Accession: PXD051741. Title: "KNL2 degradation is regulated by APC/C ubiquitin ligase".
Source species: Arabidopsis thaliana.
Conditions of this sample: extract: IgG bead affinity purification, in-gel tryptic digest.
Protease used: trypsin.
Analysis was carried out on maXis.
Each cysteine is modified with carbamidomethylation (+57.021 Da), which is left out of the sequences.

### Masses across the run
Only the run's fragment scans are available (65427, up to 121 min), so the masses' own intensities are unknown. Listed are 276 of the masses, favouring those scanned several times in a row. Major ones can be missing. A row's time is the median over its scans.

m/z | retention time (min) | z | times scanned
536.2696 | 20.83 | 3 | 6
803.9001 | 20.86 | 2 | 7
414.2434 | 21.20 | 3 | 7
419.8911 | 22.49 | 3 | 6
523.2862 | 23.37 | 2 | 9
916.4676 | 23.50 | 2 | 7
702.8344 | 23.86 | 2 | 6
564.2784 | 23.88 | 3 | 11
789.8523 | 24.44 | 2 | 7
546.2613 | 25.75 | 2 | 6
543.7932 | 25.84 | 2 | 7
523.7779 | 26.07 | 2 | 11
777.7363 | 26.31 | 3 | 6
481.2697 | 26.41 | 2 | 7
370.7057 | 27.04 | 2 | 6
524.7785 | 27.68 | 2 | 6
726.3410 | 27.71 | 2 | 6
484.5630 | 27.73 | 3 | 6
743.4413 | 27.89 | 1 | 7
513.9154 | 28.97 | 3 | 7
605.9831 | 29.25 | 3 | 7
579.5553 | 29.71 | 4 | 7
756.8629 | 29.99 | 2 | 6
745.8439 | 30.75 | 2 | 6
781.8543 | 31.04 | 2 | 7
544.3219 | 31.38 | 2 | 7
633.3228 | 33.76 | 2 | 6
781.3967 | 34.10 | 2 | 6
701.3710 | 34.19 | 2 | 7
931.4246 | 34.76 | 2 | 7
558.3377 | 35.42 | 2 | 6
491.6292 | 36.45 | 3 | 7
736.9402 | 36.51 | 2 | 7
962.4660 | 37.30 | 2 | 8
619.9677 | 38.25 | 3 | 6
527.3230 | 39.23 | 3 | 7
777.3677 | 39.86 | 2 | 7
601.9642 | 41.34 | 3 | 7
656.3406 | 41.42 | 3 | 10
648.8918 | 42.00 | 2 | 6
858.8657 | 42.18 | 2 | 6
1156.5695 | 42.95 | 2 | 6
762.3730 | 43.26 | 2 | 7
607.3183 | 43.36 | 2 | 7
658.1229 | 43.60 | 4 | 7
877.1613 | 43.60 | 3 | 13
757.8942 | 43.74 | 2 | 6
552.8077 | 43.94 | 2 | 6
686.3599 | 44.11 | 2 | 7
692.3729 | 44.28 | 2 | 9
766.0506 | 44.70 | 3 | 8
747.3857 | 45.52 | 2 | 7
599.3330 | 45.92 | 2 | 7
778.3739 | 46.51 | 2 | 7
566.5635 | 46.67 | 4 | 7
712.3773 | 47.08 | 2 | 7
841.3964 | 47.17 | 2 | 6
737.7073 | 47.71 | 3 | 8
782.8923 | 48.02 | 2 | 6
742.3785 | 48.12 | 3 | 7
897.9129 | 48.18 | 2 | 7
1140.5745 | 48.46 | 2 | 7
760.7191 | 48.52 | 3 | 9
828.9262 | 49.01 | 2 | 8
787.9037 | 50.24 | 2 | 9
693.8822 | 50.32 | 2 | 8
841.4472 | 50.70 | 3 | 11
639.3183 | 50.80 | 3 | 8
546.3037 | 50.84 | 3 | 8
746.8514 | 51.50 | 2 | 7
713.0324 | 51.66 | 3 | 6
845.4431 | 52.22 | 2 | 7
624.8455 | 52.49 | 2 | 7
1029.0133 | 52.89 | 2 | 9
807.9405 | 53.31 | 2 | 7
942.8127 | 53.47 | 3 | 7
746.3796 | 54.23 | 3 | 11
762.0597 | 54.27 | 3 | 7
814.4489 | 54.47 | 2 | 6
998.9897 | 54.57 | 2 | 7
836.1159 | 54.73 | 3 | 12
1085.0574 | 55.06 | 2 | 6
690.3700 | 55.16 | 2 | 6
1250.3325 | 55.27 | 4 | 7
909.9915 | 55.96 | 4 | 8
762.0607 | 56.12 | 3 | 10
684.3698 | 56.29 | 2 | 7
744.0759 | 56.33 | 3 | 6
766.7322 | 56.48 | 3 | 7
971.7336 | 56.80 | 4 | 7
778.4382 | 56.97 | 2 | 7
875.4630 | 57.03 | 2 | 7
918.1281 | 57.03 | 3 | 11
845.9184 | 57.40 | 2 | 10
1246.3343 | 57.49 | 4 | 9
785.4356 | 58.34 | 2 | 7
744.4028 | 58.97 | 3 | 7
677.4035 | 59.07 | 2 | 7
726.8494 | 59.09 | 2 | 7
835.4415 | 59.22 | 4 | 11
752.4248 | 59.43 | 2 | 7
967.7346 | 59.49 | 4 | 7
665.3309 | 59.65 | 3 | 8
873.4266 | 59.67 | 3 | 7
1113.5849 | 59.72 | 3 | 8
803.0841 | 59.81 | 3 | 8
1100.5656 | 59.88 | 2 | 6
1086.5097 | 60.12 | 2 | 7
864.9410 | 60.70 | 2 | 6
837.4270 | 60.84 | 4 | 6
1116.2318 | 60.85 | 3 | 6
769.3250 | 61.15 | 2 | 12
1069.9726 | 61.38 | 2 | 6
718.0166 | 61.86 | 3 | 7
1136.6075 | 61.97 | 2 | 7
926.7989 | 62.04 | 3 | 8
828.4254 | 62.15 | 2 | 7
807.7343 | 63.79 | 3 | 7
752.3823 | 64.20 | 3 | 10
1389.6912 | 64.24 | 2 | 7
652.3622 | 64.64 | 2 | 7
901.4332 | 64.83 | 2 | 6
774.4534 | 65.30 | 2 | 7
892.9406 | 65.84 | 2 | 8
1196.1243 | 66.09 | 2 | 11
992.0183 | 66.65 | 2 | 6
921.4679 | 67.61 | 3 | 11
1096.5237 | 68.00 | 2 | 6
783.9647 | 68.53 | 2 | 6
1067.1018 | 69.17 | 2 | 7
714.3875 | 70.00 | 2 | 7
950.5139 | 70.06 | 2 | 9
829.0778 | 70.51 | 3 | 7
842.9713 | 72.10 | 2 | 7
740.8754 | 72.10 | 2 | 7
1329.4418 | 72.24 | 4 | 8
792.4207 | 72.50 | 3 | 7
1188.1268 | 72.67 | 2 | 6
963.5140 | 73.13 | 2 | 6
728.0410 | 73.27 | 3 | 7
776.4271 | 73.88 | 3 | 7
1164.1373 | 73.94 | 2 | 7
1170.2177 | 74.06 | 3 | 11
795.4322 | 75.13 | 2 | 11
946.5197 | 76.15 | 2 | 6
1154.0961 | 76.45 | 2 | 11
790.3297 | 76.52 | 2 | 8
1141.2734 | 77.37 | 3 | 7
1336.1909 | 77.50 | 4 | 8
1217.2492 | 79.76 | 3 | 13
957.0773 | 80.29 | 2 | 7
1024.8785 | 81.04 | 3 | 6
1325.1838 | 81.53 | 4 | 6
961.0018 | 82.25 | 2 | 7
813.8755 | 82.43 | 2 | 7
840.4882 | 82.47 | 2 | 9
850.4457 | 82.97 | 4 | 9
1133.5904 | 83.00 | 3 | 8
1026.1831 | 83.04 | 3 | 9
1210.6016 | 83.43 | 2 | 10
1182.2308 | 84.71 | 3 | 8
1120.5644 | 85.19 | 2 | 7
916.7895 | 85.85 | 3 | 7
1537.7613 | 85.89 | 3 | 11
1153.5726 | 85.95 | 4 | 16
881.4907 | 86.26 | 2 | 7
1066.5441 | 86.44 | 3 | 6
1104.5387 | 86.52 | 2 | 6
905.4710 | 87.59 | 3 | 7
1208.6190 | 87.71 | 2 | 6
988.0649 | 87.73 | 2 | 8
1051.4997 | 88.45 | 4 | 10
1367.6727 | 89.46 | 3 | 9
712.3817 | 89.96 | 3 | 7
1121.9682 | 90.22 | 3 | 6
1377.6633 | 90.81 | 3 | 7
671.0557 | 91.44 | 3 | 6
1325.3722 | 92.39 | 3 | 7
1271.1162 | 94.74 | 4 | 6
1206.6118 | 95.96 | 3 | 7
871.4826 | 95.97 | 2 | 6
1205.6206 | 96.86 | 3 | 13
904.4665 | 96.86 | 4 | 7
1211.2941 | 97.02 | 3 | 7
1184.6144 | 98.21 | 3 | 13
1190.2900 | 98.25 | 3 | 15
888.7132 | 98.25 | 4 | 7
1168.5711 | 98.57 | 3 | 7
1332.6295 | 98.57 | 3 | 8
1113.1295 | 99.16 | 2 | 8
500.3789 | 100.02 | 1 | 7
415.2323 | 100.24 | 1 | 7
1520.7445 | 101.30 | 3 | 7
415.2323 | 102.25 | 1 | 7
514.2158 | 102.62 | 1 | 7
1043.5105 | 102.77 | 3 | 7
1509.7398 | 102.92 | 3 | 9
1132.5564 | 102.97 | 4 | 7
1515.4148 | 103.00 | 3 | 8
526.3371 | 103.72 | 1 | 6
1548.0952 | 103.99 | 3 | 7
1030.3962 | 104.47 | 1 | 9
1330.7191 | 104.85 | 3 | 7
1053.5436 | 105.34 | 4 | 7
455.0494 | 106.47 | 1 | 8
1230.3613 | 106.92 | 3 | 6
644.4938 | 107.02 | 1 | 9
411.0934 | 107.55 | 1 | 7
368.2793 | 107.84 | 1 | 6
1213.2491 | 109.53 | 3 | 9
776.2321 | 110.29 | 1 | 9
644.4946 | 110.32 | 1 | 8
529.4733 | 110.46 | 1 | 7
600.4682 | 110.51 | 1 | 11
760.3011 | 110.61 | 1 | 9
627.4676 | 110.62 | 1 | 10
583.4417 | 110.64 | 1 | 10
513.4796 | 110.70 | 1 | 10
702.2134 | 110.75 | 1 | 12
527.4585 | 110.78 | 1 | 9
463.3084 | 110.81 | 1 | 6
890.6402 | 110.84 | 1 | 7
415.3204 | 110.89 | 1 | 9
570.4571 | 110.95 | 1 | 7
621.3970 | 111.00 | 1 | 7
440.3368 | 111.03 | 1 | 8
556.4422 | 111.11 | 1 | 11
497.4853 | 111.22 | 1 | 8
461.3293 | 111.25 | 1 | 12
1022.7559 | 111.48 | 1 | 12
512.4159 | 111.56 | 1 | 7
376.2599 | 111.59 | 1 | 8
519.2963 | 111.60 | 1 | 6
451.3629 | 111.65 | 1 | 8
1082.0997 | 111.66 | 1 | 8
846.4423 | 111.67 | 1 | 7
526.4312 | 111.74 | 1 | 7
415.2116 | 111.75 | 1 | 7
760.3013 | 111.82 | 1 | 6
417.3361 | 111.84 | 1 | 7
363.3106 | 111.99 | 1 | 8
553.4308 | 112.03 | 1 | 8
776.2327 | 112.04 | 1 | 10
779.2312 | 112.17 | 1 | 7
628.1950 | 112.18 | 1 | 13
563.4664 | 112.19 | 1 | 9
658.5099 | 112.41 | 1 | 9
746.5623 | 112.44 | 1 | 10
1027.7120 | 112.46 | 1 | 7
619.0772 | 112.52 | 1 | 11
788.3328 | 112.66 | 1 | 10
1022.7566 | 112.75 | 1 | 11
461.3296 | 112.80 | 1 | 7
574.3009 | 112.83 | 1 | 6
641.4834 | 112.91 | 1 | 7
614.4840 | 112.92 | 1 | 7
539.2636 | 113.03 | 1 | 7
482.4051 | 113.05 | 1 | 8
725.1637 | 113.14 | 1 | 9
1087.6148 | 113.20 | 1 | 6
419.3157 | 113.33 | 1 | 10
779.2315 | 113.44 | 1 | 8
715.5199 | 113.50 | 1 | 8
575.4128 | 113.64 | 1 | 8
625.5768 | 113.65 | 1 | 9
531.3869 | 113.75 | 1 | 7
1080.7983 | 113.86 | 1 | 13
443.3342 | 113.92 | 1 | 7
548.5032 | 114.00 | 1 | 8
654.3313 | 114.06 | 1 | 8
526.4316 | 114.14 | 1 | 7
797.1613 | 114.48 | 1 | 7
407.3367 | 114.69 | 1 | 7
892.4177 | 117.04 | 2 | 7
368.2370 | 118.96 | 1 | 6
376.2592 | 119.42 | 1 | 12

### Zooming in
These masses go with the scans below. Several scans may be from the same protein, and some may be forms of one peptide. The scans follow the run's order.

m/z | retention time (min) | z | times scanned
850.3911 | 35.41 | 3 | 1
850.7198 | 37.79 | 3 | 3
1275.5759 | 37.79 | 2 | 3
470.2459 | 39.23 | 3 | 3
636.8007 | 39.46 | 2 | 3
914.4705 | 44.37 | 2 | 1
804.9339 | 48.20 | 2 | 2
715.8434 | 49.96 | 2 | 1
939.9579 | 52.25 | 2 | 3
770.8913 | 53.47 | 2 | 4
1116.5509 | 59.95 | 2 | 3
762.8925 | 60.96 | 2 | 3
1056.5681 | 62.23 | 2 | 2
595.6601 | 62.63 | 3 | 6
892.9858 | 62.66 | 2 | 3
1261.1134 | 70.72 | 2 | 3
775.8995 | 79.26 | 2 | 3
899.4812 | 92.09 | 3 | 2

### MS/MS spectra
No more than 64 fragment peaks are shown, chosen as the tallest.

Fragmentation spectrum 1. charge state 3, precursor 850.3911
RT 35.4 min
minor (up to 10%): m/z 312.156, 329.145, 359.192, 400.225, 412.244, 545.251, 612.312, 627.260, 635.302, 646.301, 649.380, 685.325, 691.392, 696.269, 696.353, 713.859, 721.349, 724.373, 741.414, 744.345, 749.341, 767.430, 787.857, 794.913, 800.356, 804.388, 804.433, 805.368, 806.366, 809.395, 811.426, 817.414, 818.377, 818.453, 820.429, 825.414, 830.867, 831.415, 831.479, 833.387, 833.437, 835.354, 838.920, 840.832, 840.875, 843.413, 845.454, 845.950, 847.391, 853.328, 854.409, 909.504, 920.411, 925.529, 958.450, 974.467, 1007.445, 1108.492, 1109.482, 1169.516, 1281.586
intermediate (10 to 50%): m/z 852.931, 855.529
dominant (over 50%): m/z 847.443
Peak labels: b7 (744.345), y7 (749.341), y16-17^2+ (787.857), y8 (806.366), b8-18 (825.414), b8 (843.413), y9 (920.411), b9 (958.450), y10 (1007.445), y11 (1108.492)
Top candidate: QSTQEAVVDPDVTATSNGDASAETR (0.90)

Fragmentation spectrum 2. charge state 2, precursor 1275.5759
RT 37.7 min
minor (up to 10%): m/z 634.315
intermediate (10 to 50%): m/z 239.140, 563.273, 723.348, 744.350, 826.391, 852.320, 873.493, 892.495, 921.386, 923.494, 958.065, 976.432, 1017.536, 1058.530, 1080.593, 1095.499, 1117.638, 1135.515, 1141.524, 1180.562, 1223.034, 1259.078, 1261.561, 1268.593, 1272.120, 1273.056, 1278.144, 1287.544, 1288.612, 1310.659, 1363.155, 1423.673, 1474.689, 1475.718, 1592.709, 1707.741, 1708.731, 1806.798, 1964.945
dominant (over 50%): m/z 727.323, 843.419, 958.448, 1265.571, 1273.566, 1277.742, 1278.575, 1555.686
Relative to scan 1, the neutral mass is about 0.99 Da heavier. Recurring here: that scan's b7, b8 and b9. Moved by the same mass: scan 1's y9 to 921.386.
Peak labels: y5 (563.273), y6 (634.315), b7-17 (727.323), b7 (744.350), b8-17 (826.391), b8 (843.419), y9 (921.386), b9 (958.448), b14-18 (1423.673), y16 (1592.709), y17 (1707.741), y17 iso1 (1708.731), y18 (1806.798)
Top candidate: QSTQEAVVDPDVTATSN[+0.9840]GDASAETR (0.80)

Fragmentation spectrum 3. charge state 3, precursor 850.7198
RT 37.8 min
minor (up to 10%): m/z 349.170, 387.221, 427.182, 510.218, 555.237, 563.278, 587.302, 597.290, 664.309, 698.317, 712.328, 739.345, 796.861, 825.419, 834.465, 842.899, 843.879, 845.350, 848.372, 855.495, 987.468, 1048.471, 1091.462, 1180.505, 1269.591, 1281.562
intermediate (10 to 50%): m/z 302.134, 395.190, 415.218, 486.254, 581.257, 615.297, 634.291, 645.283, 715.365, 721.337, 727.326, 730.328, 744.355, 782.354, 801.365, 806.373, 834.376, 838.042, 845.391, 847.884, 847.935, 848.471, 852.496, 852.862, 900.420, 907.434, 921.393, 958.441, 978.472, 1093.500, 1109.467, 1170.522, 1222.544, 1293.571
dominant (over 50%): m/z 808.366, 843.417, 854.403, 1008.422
Relative to scan 1, this peptide measures about 0.99 Da heavier. Recurring here: scan 1's b7, b8, b9 and y8. Shifted by that mass: scan 1's y9 to 921.393, y10 to 1008.422, y11 to 1109.467.
Peak labels: internal AET (302.134), internal VDPD (427.182), y11^2+ (555.237), y5 (563.278), b6 (645.283), b7-17 (727.326), b7 (744.355), y16^2+ (796.861), y8 (806.373), b8-18 (825.419), b8 (843.417), y17-18^2+ (845.350), y9 (921.393), b9 (958.441), y10 (1008.422), y11-18 (1091.462), y11 (1109.467), b11 (1170.522), y12 (1180.505), b12 (1269.591), y13 (1281.562)
Top candidate: QSTQEAVVDPDVTATSN[+0.9840]GDASAETR (0.98)

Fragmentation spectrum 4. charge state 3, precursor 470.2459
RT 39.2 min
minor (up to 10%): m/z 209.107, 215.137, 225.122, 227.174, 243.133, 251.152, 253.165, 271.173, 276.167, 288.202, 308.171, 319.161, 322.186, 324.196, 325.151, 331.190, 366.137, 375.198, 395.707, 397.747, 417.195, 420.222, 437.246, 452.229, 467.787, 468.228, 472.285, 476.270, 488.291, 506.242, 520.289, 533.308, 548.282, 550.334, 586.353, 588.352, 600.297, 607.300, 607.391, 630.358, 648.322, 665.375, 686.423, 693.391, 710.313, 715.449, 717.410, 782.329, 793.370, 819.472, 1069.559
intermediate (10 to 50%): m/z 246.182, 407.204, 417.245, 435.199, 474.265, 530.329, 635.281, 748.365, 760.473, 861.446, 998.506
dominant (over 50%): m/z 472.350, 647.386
Peak labels: b6-18^2+ (322.186), b6^2+ (331.190), y3 (375.198), internal PEAH (435.199), y4 (506.242), a5 (520.289), b5 (548.282), y5 (635.281), y11^2+ (648.322), y6 (748.365), y7 (861.446), y8 (998.506)
Top candidate: IPEAHILEMAER (0.99)

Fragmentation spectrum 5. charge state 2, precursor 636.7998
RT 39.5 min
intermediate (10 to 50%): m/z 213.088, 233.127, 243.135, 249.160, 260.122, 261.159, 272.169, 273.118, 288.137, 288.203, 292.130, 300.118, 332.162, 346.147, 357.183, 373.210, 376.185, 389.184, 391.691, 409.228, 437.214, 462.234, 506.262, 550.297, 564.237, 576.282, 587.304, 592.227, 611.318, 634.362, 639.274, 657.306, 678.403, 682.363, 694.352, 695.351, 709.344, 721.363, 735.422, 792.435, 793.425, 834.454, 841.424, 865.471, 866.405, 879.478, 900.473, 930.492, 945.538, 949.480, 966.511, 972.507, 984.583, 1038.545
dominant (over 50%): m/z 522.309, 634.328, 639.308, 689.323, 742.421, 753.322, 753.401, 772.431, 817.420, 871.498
Peak labels: b3 (260.122), b4-18 (389.184), y3 (462.234), y6-64 (689.323), y6 (753.322), y7 (866.405), y8-64 (949.480)
Top candidate: TGTFLGSM[+15.9949]WEK (0.90)

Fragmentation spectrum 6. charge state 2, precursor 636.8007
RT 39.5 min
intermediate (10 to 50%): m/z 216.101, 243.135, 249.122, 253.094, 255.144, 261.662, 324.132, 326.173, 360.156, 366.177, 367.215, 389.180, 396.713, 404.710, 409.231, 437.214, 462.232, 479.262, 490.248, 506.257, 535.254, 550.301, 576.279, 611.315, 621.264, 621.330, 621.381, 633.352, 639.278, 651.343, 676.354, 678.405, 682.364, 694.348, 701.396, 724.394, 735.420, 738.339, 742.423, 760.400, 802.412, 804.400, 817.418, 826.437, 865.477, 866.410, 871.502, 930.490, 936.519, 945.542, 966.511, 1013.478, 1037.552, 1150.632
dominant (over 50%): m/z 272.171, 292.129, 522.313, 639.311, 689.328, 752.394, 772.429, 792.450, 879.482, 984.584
Peak labels: b4-18 (389.180), y3 (462.232), y6-64 (689.328), y7-64 (802.412), y7 (866.410), y8 (1013.478)
Top candidate: TGTFLGSM[+15.9949]WEK (0.90)

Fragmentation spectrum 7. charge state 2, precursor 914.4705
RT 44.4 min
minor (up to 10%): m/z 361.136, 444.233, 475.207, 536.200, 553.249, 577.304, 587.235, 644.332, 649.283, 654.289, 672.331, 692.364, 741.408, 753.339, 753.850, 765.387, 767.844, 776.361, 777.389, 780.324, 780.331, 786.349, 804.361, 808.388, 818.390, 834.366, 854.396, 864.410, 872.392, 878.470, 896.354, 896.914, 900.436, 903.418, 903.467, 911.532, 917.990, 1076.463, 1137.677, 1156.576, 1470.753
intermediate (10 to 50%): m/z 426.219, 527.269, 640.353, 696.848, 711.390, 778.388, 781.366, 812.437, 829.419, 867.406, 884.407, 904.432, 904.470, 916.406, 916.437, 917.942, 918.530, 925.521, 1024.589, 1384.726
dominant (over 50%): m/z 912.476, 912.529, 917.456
Peak labels: internal TSGD (361.136), y3 (426.219), y4 (527.269), y5 (640.353), y6 (711.390), a8 (776.361), b8-18 (786.349), b8 (804.361), y7 (812.437), y15^2+ (829.419), b9 (903.418), y8 (925.521), y9 (1024.589), y10 (1137.677)
Top candidate: AVTSGDCLVITALTHNR (0.99)

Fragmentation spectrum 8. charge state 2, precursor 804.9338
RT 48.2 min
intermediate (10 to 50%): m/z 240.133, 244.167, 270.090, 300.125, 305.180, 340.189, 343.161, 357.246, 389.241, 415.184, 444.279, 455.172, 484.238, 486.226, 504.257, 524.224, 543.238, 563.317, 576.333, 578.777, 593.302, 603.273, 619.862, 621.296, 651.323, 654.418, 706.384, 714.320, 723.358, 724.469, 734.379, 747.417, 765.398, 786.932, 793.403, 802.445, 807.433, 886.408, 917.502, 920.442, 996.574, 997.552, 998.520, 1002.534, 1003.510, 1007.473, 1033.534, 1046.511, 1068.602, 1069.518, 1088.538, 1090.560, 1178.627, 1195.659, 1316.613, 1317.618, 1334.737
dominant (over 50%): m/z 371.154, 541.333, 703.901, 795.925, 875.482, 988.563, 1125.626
Peak labels: y3 (305.180), a4 (343.161), b4 (371.154), b5 (484.238), y11^2+ (563.317), y6 (576.333), a6 (593.302), y12^2+ (619.862), b6 (621.296), y14^2+ (703.901), a7 (706.384), b7 (734.379), y15^2+ (747.417), p-18^2+ (795.925), y9 (875.482), b9 (920.442), y10 (988.563), b10 (1033.534), y11 (1125.626)
Top candidate: DSPALHIADLTVASAK (0.99)
Looks chimeric with: GDLEQANEVLPSIPK (2+), giving y2 (244.167), y3 (357.246), b4 (415.184), y4 (444.279), y5 (541.333), b5 (543.238), y6 (654.418), y9 (996.574), b10 (1069.518), y11 (1195.659)

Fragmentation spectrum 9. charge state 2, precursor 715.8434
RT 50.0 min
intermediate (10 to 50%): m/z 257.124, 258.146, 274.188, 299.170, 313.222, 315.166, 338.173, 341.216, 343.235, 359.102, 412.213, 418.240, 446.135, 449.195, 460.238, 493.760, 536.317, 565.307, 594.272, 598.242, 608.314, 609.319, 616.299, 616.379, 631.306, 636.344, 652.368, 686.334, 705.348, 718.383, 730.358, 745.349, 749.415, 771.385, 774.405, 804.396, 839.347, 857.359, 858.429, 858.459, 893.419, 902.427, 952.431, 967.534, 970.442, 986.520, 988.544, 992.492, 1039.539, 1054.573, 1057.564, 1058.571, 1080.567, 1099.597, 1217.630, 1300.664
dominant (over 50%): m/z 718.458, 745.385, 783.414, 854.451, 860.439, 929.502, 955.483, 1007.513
Peak labels: y2 (274.188), b3-18 (359.102), y4 (418.240), b4-18 (446.135), y5 (565.307), y6 (636.344), y7 (783.414), y8 (854.451), y9 (967.534), y10 (1054.573)
Top candidate: ESCSIAFAFSGVR (0.99)
Looks chimeric with: SLGIQAIGLEGDVR (2+), giving b3 (258.146), y7 (745.385), y9 (929.502), y10 (1057.564)

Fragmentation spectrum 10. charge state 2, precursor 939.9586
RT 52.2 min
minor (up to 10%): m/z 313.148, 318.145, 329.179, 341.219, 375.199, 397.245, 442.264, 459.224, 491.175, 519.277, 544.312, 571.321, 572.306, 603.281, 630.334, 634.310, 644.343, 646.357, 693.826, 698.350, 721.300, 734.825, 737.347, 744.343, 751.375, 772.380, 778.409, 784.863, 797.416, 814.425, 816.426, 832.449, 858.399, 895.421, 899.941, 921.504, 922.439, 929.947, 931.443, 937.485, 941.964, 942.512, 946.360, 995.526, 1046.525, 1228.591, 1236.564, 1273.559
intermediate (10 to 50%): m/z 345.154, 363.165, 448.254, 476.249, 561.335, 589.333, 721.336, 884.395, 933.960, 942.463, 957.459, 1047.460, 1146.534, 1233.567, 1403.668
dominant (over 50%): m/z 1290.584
Peak labels: internal TNL (329.179), internal NLI (341.219), b3-18 (345.154), b3 (363.165), internal TNLI (442.264), a4 (448.254), b4-17 (459.224), b4 (476.249), y5 (519.277), a5 (561.335), b5-18 (571.321), b5-17 (572.306), b5 (589.333), y6 (634.310), b6 (646.357), y13-17^2+ (693.826), y7 (721.336), b8 (832.449), y8 (884.395), p-17^2+ (931.443), b9 (995.526), y9 (1047.460), y10 (1146.534), b11-17 (1228.591), y11 (1233.567), y12-17 (1273.559), y12 (1290.584), y13 (1403.668)
Top candidate: FTNLIGSVYYSDGDTVK (0.99)

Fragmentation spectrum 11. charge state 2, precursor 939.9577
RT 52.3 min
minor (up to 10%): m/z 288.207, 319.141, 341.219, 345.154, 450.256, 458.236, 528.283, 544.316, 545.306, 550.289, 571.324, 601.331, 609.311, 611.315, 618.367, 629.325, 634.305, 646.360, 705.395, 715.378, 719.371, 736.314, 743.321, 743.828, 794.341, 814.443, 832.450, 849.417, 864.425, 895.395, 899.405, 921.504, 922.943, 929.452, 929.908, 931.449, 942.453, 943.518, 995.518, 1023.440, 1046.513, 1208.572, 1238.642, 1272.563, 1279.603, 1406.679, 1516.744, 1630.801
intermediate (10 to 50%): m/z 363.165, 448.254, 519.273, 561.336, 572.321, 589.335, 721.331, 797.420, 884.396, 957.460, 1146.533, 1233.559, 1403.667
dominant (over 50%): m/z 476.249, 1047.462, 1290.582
The same precursor as scan 10 and at about the same time. The peaks in common include scan 10's y6, y7, y8, y9, y10, y11, y12 and y13.
Peak labels: internal NLI (341.219), b3-18 (345.154), b3 (363.165), a4 (448.254), b4-18 (458.236), b4 (476.249), y5 (519.273), a5 (561.336), b5-18 (571.324), b5 (589.335), b6-17 (629.325), y6 (634.305), b6 (646.360), b7-18 (715.378), y7 (721.331), b8-18 (814.443), b8 (832.450), y8 (884.396), p-17^2+ (931.449), b9 (995.518), y9 (1047.462), y10 (1146.533), y11 (1233.559), y12-18 (1272.563), y12 (1290.582), y13 (1403.667), y14 (1516.744), y15 (1630.801)
Top candidate: FTNLIGSVYYSDGDTVK (0.99)

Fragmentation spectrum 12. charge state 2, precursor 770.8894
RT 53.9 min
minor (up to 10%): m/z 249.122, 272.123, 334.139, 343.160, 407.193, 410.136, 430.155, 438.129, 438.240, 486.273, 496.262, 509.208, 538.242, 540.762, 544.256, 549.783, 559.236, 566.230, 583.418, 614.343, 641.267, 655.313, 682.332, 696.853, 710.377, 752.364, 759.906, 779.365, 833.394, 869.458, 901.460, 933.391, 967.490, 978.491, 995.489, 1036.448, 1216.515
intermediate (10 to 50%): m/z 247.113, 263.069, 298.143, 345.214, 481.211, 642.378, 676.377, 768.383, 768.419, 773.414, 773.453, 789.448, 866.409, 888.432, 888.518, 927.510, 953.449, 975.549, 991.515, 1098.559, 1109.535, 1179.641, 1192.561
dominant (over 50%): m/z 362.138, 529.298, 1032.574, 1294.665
Peak labels: b2 (247.113), internal M[+15.9949]D (263.069), a3 (334.139), y3 (345.214), b3 (362.138), internal M[+15.9949]DF (410.136), a4 (481.211), b4 (509.208), y5 (529.298), b5 (566.230), y6 (642.378), y7 (789.448), y8 (888.518), y9 (975.549), y10 (1032.574), b10 (1109.535), y11 (1179.641), y12 (1294.665)
Top candidate: VM[+15.9949]DFGSVFLPSPTK (0.99)

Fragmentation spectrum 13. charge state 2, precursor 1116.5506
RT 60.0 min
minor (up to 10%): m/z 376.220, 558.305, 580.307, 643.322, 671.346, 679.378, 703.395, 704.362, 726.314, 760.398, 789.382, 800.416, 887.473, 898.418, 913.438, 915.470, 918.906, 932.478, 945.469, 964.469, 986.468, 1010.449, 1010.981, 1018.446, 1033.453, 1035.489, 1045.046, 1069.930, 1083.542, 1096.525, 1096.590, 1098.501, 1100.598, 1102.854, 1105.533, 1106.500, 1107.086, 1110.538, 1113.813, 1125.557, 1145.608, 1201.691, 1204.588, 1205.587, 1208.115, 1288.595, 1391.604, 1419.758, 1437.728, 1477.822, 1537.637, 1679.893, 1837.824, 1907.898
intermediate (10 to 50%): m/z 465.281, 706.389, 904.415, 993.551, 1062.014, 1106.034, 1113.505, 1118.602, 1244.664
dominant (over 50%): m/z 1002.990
Peak labels: y4 (376.220), b6 (580.307), b7 (679.378), y21^2+ (1002.990)
Top candidate: NLPPSAVGDSGNFDAMGLLAASK (0.60)

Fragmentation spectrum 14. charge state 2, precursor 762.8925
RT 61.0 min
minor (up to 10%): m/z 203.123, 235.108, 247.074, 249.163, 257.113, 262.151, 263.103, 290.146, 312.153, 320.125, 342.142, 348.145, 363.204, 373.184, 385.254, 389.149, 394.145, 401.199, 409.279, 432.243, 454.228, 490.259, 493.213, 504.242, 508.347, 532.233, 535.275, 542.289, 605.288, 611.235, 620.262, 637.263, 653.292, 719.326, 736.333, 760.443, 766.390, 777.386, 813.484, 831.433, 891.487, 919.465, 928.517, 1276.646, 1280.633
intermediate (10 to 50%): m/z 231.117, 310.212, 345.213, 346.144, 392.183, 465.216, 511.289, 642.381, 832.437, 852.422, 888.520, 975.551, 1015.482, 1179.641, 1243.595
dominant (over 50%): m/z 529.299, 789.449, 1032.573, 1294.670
Relative to scan 12, the neutral mass is about 15.99 Da lighter. The peaks in common include that scan's y5, y6, y7, y8, y9, y10, y11 and y12. Shifted by that mass: scan 12's b2 to 231.117, b3 to 346.144, b4 to 493.213.
Peak labels: a2 (203.123), b2 (231.117), internal DF-28 (235.108), internal MD (247.074), internal DF (263.103), internal DFG (320.125), y3 (345.213), b3 (346.144), internal MDF (394.145), y4 (432.243), a4 (465.216), b4 (493.213), y5-18 (511.289), y5 (529.299), b6 (637.263), y6 (642.381), b7 (736.333), y7 (789.449), y8 (888.520), y9 (975.551), y10 (1032.573), y11 (1179.641), y12-18 (1276.646), y12 (1294.670)
Top candidate: VMDFGSVFLPSPTK (0.99)

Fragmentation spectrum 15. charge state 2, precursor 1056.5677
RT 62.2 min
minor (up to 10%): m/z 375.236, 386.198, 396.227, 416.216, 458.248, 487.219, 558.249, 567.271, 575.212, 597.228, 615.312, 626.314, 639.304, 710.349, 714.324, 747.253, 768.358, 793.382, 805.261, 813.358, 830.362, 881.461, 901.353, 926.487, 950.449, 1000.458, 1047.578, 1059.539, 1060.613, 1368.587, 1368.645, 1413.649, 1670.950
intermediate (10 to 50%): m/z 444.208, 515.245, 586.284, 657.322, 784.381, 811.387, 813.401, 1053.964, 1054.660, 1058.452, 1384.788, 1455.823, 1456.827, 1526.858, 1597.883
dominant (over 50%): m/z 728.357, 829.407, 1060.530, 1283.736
Peak labels: y3 (375.236), a5 (416.216), b5 (444.208), b6 (515.245), b7 (586.284), b8-18 (639.304), b8 (657.322), b9-18 (710.349), b9 (728.357), b10-18 (811.387), b10 (829.407), p-18^2+ (1047.578), y12 (1283.736), y13 (1384.788), y14 (1455.823), y14 iso1 (1456.827), y15 (1526.858), y16 (1597.883)
Top candidate: GDTAVAAAATPGTNIAELIISR (0.90)

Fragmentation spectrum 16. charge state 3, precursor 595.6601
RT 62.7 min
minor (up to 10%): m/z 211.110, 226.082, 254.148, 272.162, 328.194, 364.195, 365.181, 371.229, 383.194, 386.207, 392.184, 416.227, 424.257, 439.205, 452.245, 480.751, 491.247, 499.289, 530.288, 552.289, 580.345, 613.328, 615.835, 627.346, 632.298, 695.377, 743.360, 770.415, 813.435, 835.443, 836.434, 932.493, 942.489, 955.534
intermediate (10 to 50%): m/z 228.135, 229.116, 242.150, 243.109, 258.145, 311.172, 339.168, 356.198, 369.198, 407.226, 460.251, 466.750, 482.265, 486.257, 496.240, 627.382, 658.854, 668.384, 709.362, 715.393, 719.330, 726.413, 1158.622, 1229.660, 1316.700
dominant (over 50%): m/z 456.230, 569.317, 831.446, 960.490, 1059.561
Peak labels: b2-17 (211.110), b2 (228.135), internal VE (229.116), internal QI (242.150), internal NQ (243.109), internal ISA-18 (254.148), internal SAV (258.145), internal ISA (272.162), a3 (328.194), b3-17 (339.168), b3 (356.198), y3 (369.198), internal ISAV (371.229), internal VEY (392.184), y7-18^2+ (407.226), y7^2+ (416.227), y4-17 (439.205), b4-17 (452.245), y4 (456.230), y8^2+ (480.751), internal VVEY (491.247), y9^2+ (530.288), y5-17 (552.289), y5 (569.317), b6 (627.346), y12^2+ (658.854), y6 (668.384), y13^2+ (715.393), b7 (726.413), y14-18^2+ (770.415), y7-18 (813.435), y7 (831.446), y15^2+ (836.434), y8-18 (942.489), y8 (960.490), y9 (1059.561), y10 (1158.622), y11 (1229.660), y12 (1316.700)
Top candidate: INQISAVVEYVLSGHR (0.99)

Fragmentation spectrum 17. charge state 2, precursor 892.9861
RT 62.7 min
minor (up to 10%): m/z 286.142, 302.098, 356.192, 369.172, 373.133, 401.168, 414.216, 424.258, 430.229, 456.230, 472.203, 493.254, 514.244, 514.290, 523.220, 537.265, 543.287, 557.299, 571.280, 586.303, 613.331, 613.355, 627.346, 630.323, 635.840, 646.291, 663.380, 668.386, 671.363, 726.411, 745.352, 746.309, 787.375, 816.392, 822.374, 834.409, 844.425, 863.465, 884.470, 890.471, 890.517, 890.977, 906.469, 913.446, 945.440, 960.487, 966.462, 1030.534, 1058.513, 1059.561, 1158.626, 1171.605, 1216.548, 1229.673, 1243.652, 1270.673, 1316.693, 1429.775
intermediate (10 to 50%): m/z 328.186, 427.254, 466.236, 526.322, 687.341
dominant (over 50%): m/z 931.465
The same neutral mass as scan 16, at another charge and at about the same time. Recurring here: that scan's b7, y4, y6, y8, y9, y10, y11 and y12.
Peak labels: b3 (356.192), y4 (456.230), b6 (627.346), y6 (668.386), b7 (726.411), p-17^2+ (884.470), y8 (960.487), y9 (1059.561), y10 (1158.626), y11 (1229.673), y12 (1316.693), y13 (1429.775)
Top candidate: INQISAVVEYVLSGHR (0.90)

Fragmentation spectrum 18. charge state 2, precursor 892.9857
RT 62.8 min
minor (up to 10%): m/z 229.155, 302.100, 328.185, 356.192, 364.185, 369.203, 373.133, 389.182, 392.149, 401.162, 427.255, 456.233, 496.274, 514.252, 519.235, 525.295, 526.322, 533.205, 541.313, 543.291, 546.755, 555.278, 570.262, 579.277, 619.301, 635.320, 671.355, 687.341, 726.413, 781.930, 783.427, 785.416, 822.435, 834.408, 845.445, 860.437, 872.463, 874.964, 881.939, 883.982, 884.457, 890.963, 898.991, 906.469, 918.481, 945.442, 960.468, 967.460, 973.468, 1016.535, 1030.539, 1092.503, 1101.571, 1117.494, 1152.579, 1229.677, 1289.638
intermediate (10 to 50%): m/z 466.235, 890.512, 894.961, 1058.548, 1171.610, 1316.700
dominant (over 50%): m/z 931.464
Same precursor as scan 17 and at about the same time. Recurring here: scan 17's b3, b7, y4, y11 and y12.
Peak labels: b3 (356.192), y3 (369.203), y4 (456.233), b7 (726.413), p-18^2+ (883.982), p-17^2+ (884.457), y11 (1229.677), y12 (1316.700)
Top candidate: INQISAVVEYVLSGHR (0.90)

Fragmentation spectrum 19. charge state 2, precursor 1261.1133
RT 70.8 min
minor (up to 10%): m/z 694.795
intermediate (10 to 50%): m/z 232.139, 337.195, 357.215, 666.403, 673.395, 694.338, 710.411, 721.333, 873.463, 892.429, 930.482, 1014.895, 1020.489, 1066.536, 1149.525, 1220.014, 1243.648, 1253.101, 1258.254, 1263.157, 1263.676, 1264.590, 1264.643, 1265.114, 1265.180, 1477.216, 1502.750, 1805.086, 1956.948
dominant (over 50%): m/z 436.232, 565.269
Peak labels: y2 (232.139), y4 (436.232), y5 (565.269), b8 (873.463), y8 (892.429), y9 (1020.489), y10 (1149.525), b11 (1243.648), b17 (1956.948)
Top candidate: VSPYIAELEQLEEQAQQEGFGR (0.90)

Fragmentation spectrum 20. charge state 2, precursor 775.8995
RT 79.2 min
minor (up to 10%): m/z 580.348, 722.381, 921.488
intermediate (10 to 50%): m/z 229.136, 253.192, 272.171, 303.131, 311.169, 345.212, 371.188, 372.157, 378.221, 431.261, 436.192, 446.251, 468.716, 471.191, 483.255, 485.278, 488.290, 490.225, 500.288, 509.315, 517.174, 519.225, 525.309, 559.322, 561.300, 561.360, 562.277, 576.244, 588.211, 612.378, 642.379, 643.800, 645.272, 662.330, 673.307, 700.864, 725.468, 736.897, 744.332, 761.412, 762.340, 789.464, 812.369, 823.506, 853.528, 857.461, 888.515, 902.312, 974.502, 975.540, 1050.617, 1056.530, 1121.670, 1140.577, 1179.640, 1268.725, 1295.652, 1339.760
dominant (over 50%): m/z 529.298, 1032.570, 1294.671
Relative to scan 14, the neutral mass is about 26.01 Da heavier. Recurring here: that scan's y5, y6, y7, y8, y9, y10, y11 and y12. Shifted by that mass: scan 14's b3 to 372.157, b4 to 519.225, b7 to 762.340.
Peak labels: a2 (229.136), y3 (345.212), b3 (372.157), b4 (519.225), y5 (529.298), b5 (576.244), y6 (642.379), b6-18 (645.272), b7-18 (744.332), b7 (762.340), y7 (789.464), y8 (888.515), y9 (975.540), y10 (1032.570), y11 (1179.640), y12 (1294.671)
Top candidate: [+26.0157]-VMDFGSVFLPSPTK (0.90)

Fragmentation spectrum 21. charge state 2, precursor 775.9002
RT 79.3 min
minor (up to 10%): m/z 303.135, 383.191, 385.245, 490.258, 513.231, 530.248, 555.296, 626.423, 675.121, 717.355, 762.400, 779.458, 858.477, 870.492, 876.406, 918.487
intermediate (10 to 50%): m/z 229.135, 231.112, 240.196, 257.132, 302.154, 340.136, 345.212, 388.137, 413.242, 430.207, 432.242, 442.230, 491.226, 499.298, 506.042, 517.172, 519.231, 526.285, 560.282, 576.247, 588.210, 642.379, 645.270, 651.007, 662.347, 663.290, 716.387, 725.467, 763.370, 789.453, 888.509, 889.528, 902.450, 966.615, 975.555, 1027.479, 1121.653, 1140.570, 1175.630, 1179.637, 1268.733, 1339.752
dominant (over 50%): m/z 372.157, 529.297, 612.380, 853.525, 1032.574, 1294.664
The same precursor as scan 20 and at about the same time. The peaks in common include that scan's y5, y6, y7, y8, y9, y10, y11 and y12.
Peak labels: a2 (229.135), b2 (257.132), y3 (345.212), b3 (372.157), internal PSPT (383.191), y4 (432.242), b4 (519.231), y5 (529.297), b5 (576.247), y6 (642.379), b6-18 (645.270), b6 (663.290), y7 (789.453), y8-18 (870.492), y8 (888.509), y9 (975.555), y10 (1032.574), y11 (1179.637), y12 (1294.664)
Top candidate: [+26.0157]-VMDFGSVFLPSPTK (0.90)

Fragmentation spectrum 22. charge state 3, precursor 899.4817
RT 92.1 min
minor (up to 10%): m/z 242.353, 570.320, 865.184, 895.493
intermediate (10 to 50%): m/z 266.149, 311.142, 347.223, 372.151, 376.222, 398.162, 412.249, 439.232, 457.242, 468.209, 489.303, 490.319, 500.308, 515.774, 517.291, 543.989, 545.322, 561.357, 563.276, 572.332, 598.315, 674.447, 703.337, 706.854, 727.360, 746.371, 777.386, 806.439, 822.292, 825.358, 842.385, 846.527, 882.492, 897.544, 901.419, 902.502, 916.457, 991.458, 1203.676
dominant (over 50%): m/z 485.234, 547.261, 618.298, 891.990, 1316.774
Peak labels: b3 (376.222), b4 (489.303), y5 (547.261), y6 (618.298), y9 (916.457)
Top candidate: VYLLPEFQFVQVFVAGLQAPSMGR (0.90)

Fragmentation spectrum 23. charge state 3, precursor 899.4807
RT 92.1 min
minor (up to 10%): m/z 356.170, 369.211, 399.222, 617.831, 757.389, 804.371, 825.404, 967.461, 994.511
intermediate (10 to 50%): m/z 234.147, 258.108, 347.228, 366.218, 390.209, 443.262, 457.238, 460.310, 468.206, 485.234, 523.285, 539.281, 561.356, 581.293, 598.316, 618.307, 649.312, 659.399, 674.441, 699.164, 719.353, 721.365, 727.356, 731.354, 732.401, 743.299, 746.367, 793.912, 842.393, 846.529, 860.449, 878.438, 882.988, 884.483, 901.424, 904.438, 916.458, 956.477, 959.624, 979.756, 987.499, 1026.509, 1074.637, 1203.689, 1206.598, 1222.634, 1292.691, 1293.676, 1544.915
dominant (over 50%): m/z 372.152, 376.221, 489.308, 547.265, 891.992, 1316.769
Same precursor as scan 22 and at about the same time. The peaks in common include scan 22's b3, b4, y5, y6 and y9.
Peak labels: b3 (376.221), b4 (489.308), y5 (547.265), y6 (618.307), y7 (746.367), y9 (916.458), y10 (987.499)
Top candidate: VYLLPEFQFVQVFVAGLQAPSMGR (0.90)

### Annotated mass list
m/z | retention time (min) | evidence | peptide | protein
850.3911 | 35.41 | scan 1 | QSTQEAVVDPDVTATSNGDASAETR | TSN2
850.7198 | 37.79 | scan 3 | QSTQEAVVDPDVTATSN[+0.9840]GDASAETR | TSN2
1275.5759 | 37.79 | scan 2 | QSTQEAVVDPDVTATSN[+0.9840]GDASAETR (uncertain) | TSN2, if the peptide is right
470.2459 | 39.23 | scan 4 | IPEAHILEMAER | TSN2
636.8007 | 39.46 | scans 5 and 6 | TGTFLGSM[+15.9949]WEK | TSN2
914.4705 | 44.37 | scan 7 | AVTSGDCLVITALTHNR | TSN2
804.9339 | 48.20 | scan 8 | DSPALHIADLTVASAK | TSN2
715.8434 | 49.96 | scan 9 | ESCSIAFAFSGVR | TSN2
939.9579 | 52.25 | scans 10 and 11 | FTNLIGSVYYSDGDTVK | a variant or close relative of TSN2
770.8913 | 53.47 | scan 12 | VM[+15.9949]DFGSVFLPSPTK | TSN2
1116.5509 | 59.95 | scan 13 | NLPPSAVGDSGNFDAMGLLAASK (uncertain) | TSN2, if the peptide is right
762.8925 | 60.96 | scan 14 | VMDFGSVFLPSPTK | TSN2
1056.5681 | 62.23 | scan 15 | GDTAVAAAATPGTNIAELIISR | a variant or close relative of TSN2
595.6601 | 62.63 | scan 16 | INQISAVVEYVLSGHR | TSN2
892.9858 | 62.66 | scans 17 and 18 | INQISAVVEYVLSGHR | TSN2
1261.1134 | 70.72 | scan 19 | VSPYIAELEQLEEQAQQEGFGR | TSN2
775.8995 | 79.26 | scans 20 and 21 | [+26.0157]-VMDFGSVFLPSPTK | TSN2
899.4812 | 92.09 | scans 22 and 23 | VYLLPEFQFVQVFVAGLQAPSMGR | TSN2

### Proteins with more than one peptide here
- Scans 1, 3, 4, 5, 6, 7, 8, 9, 10, 11, 12, 14, 15, 16, 17, 18, 19, 20, 21, 22 and 23: 12 peptides of Ribonuclease TUDOR 2 (TSN2, Q9FLT0) or of its close relatives. Scans 2 and 13 may belong here too.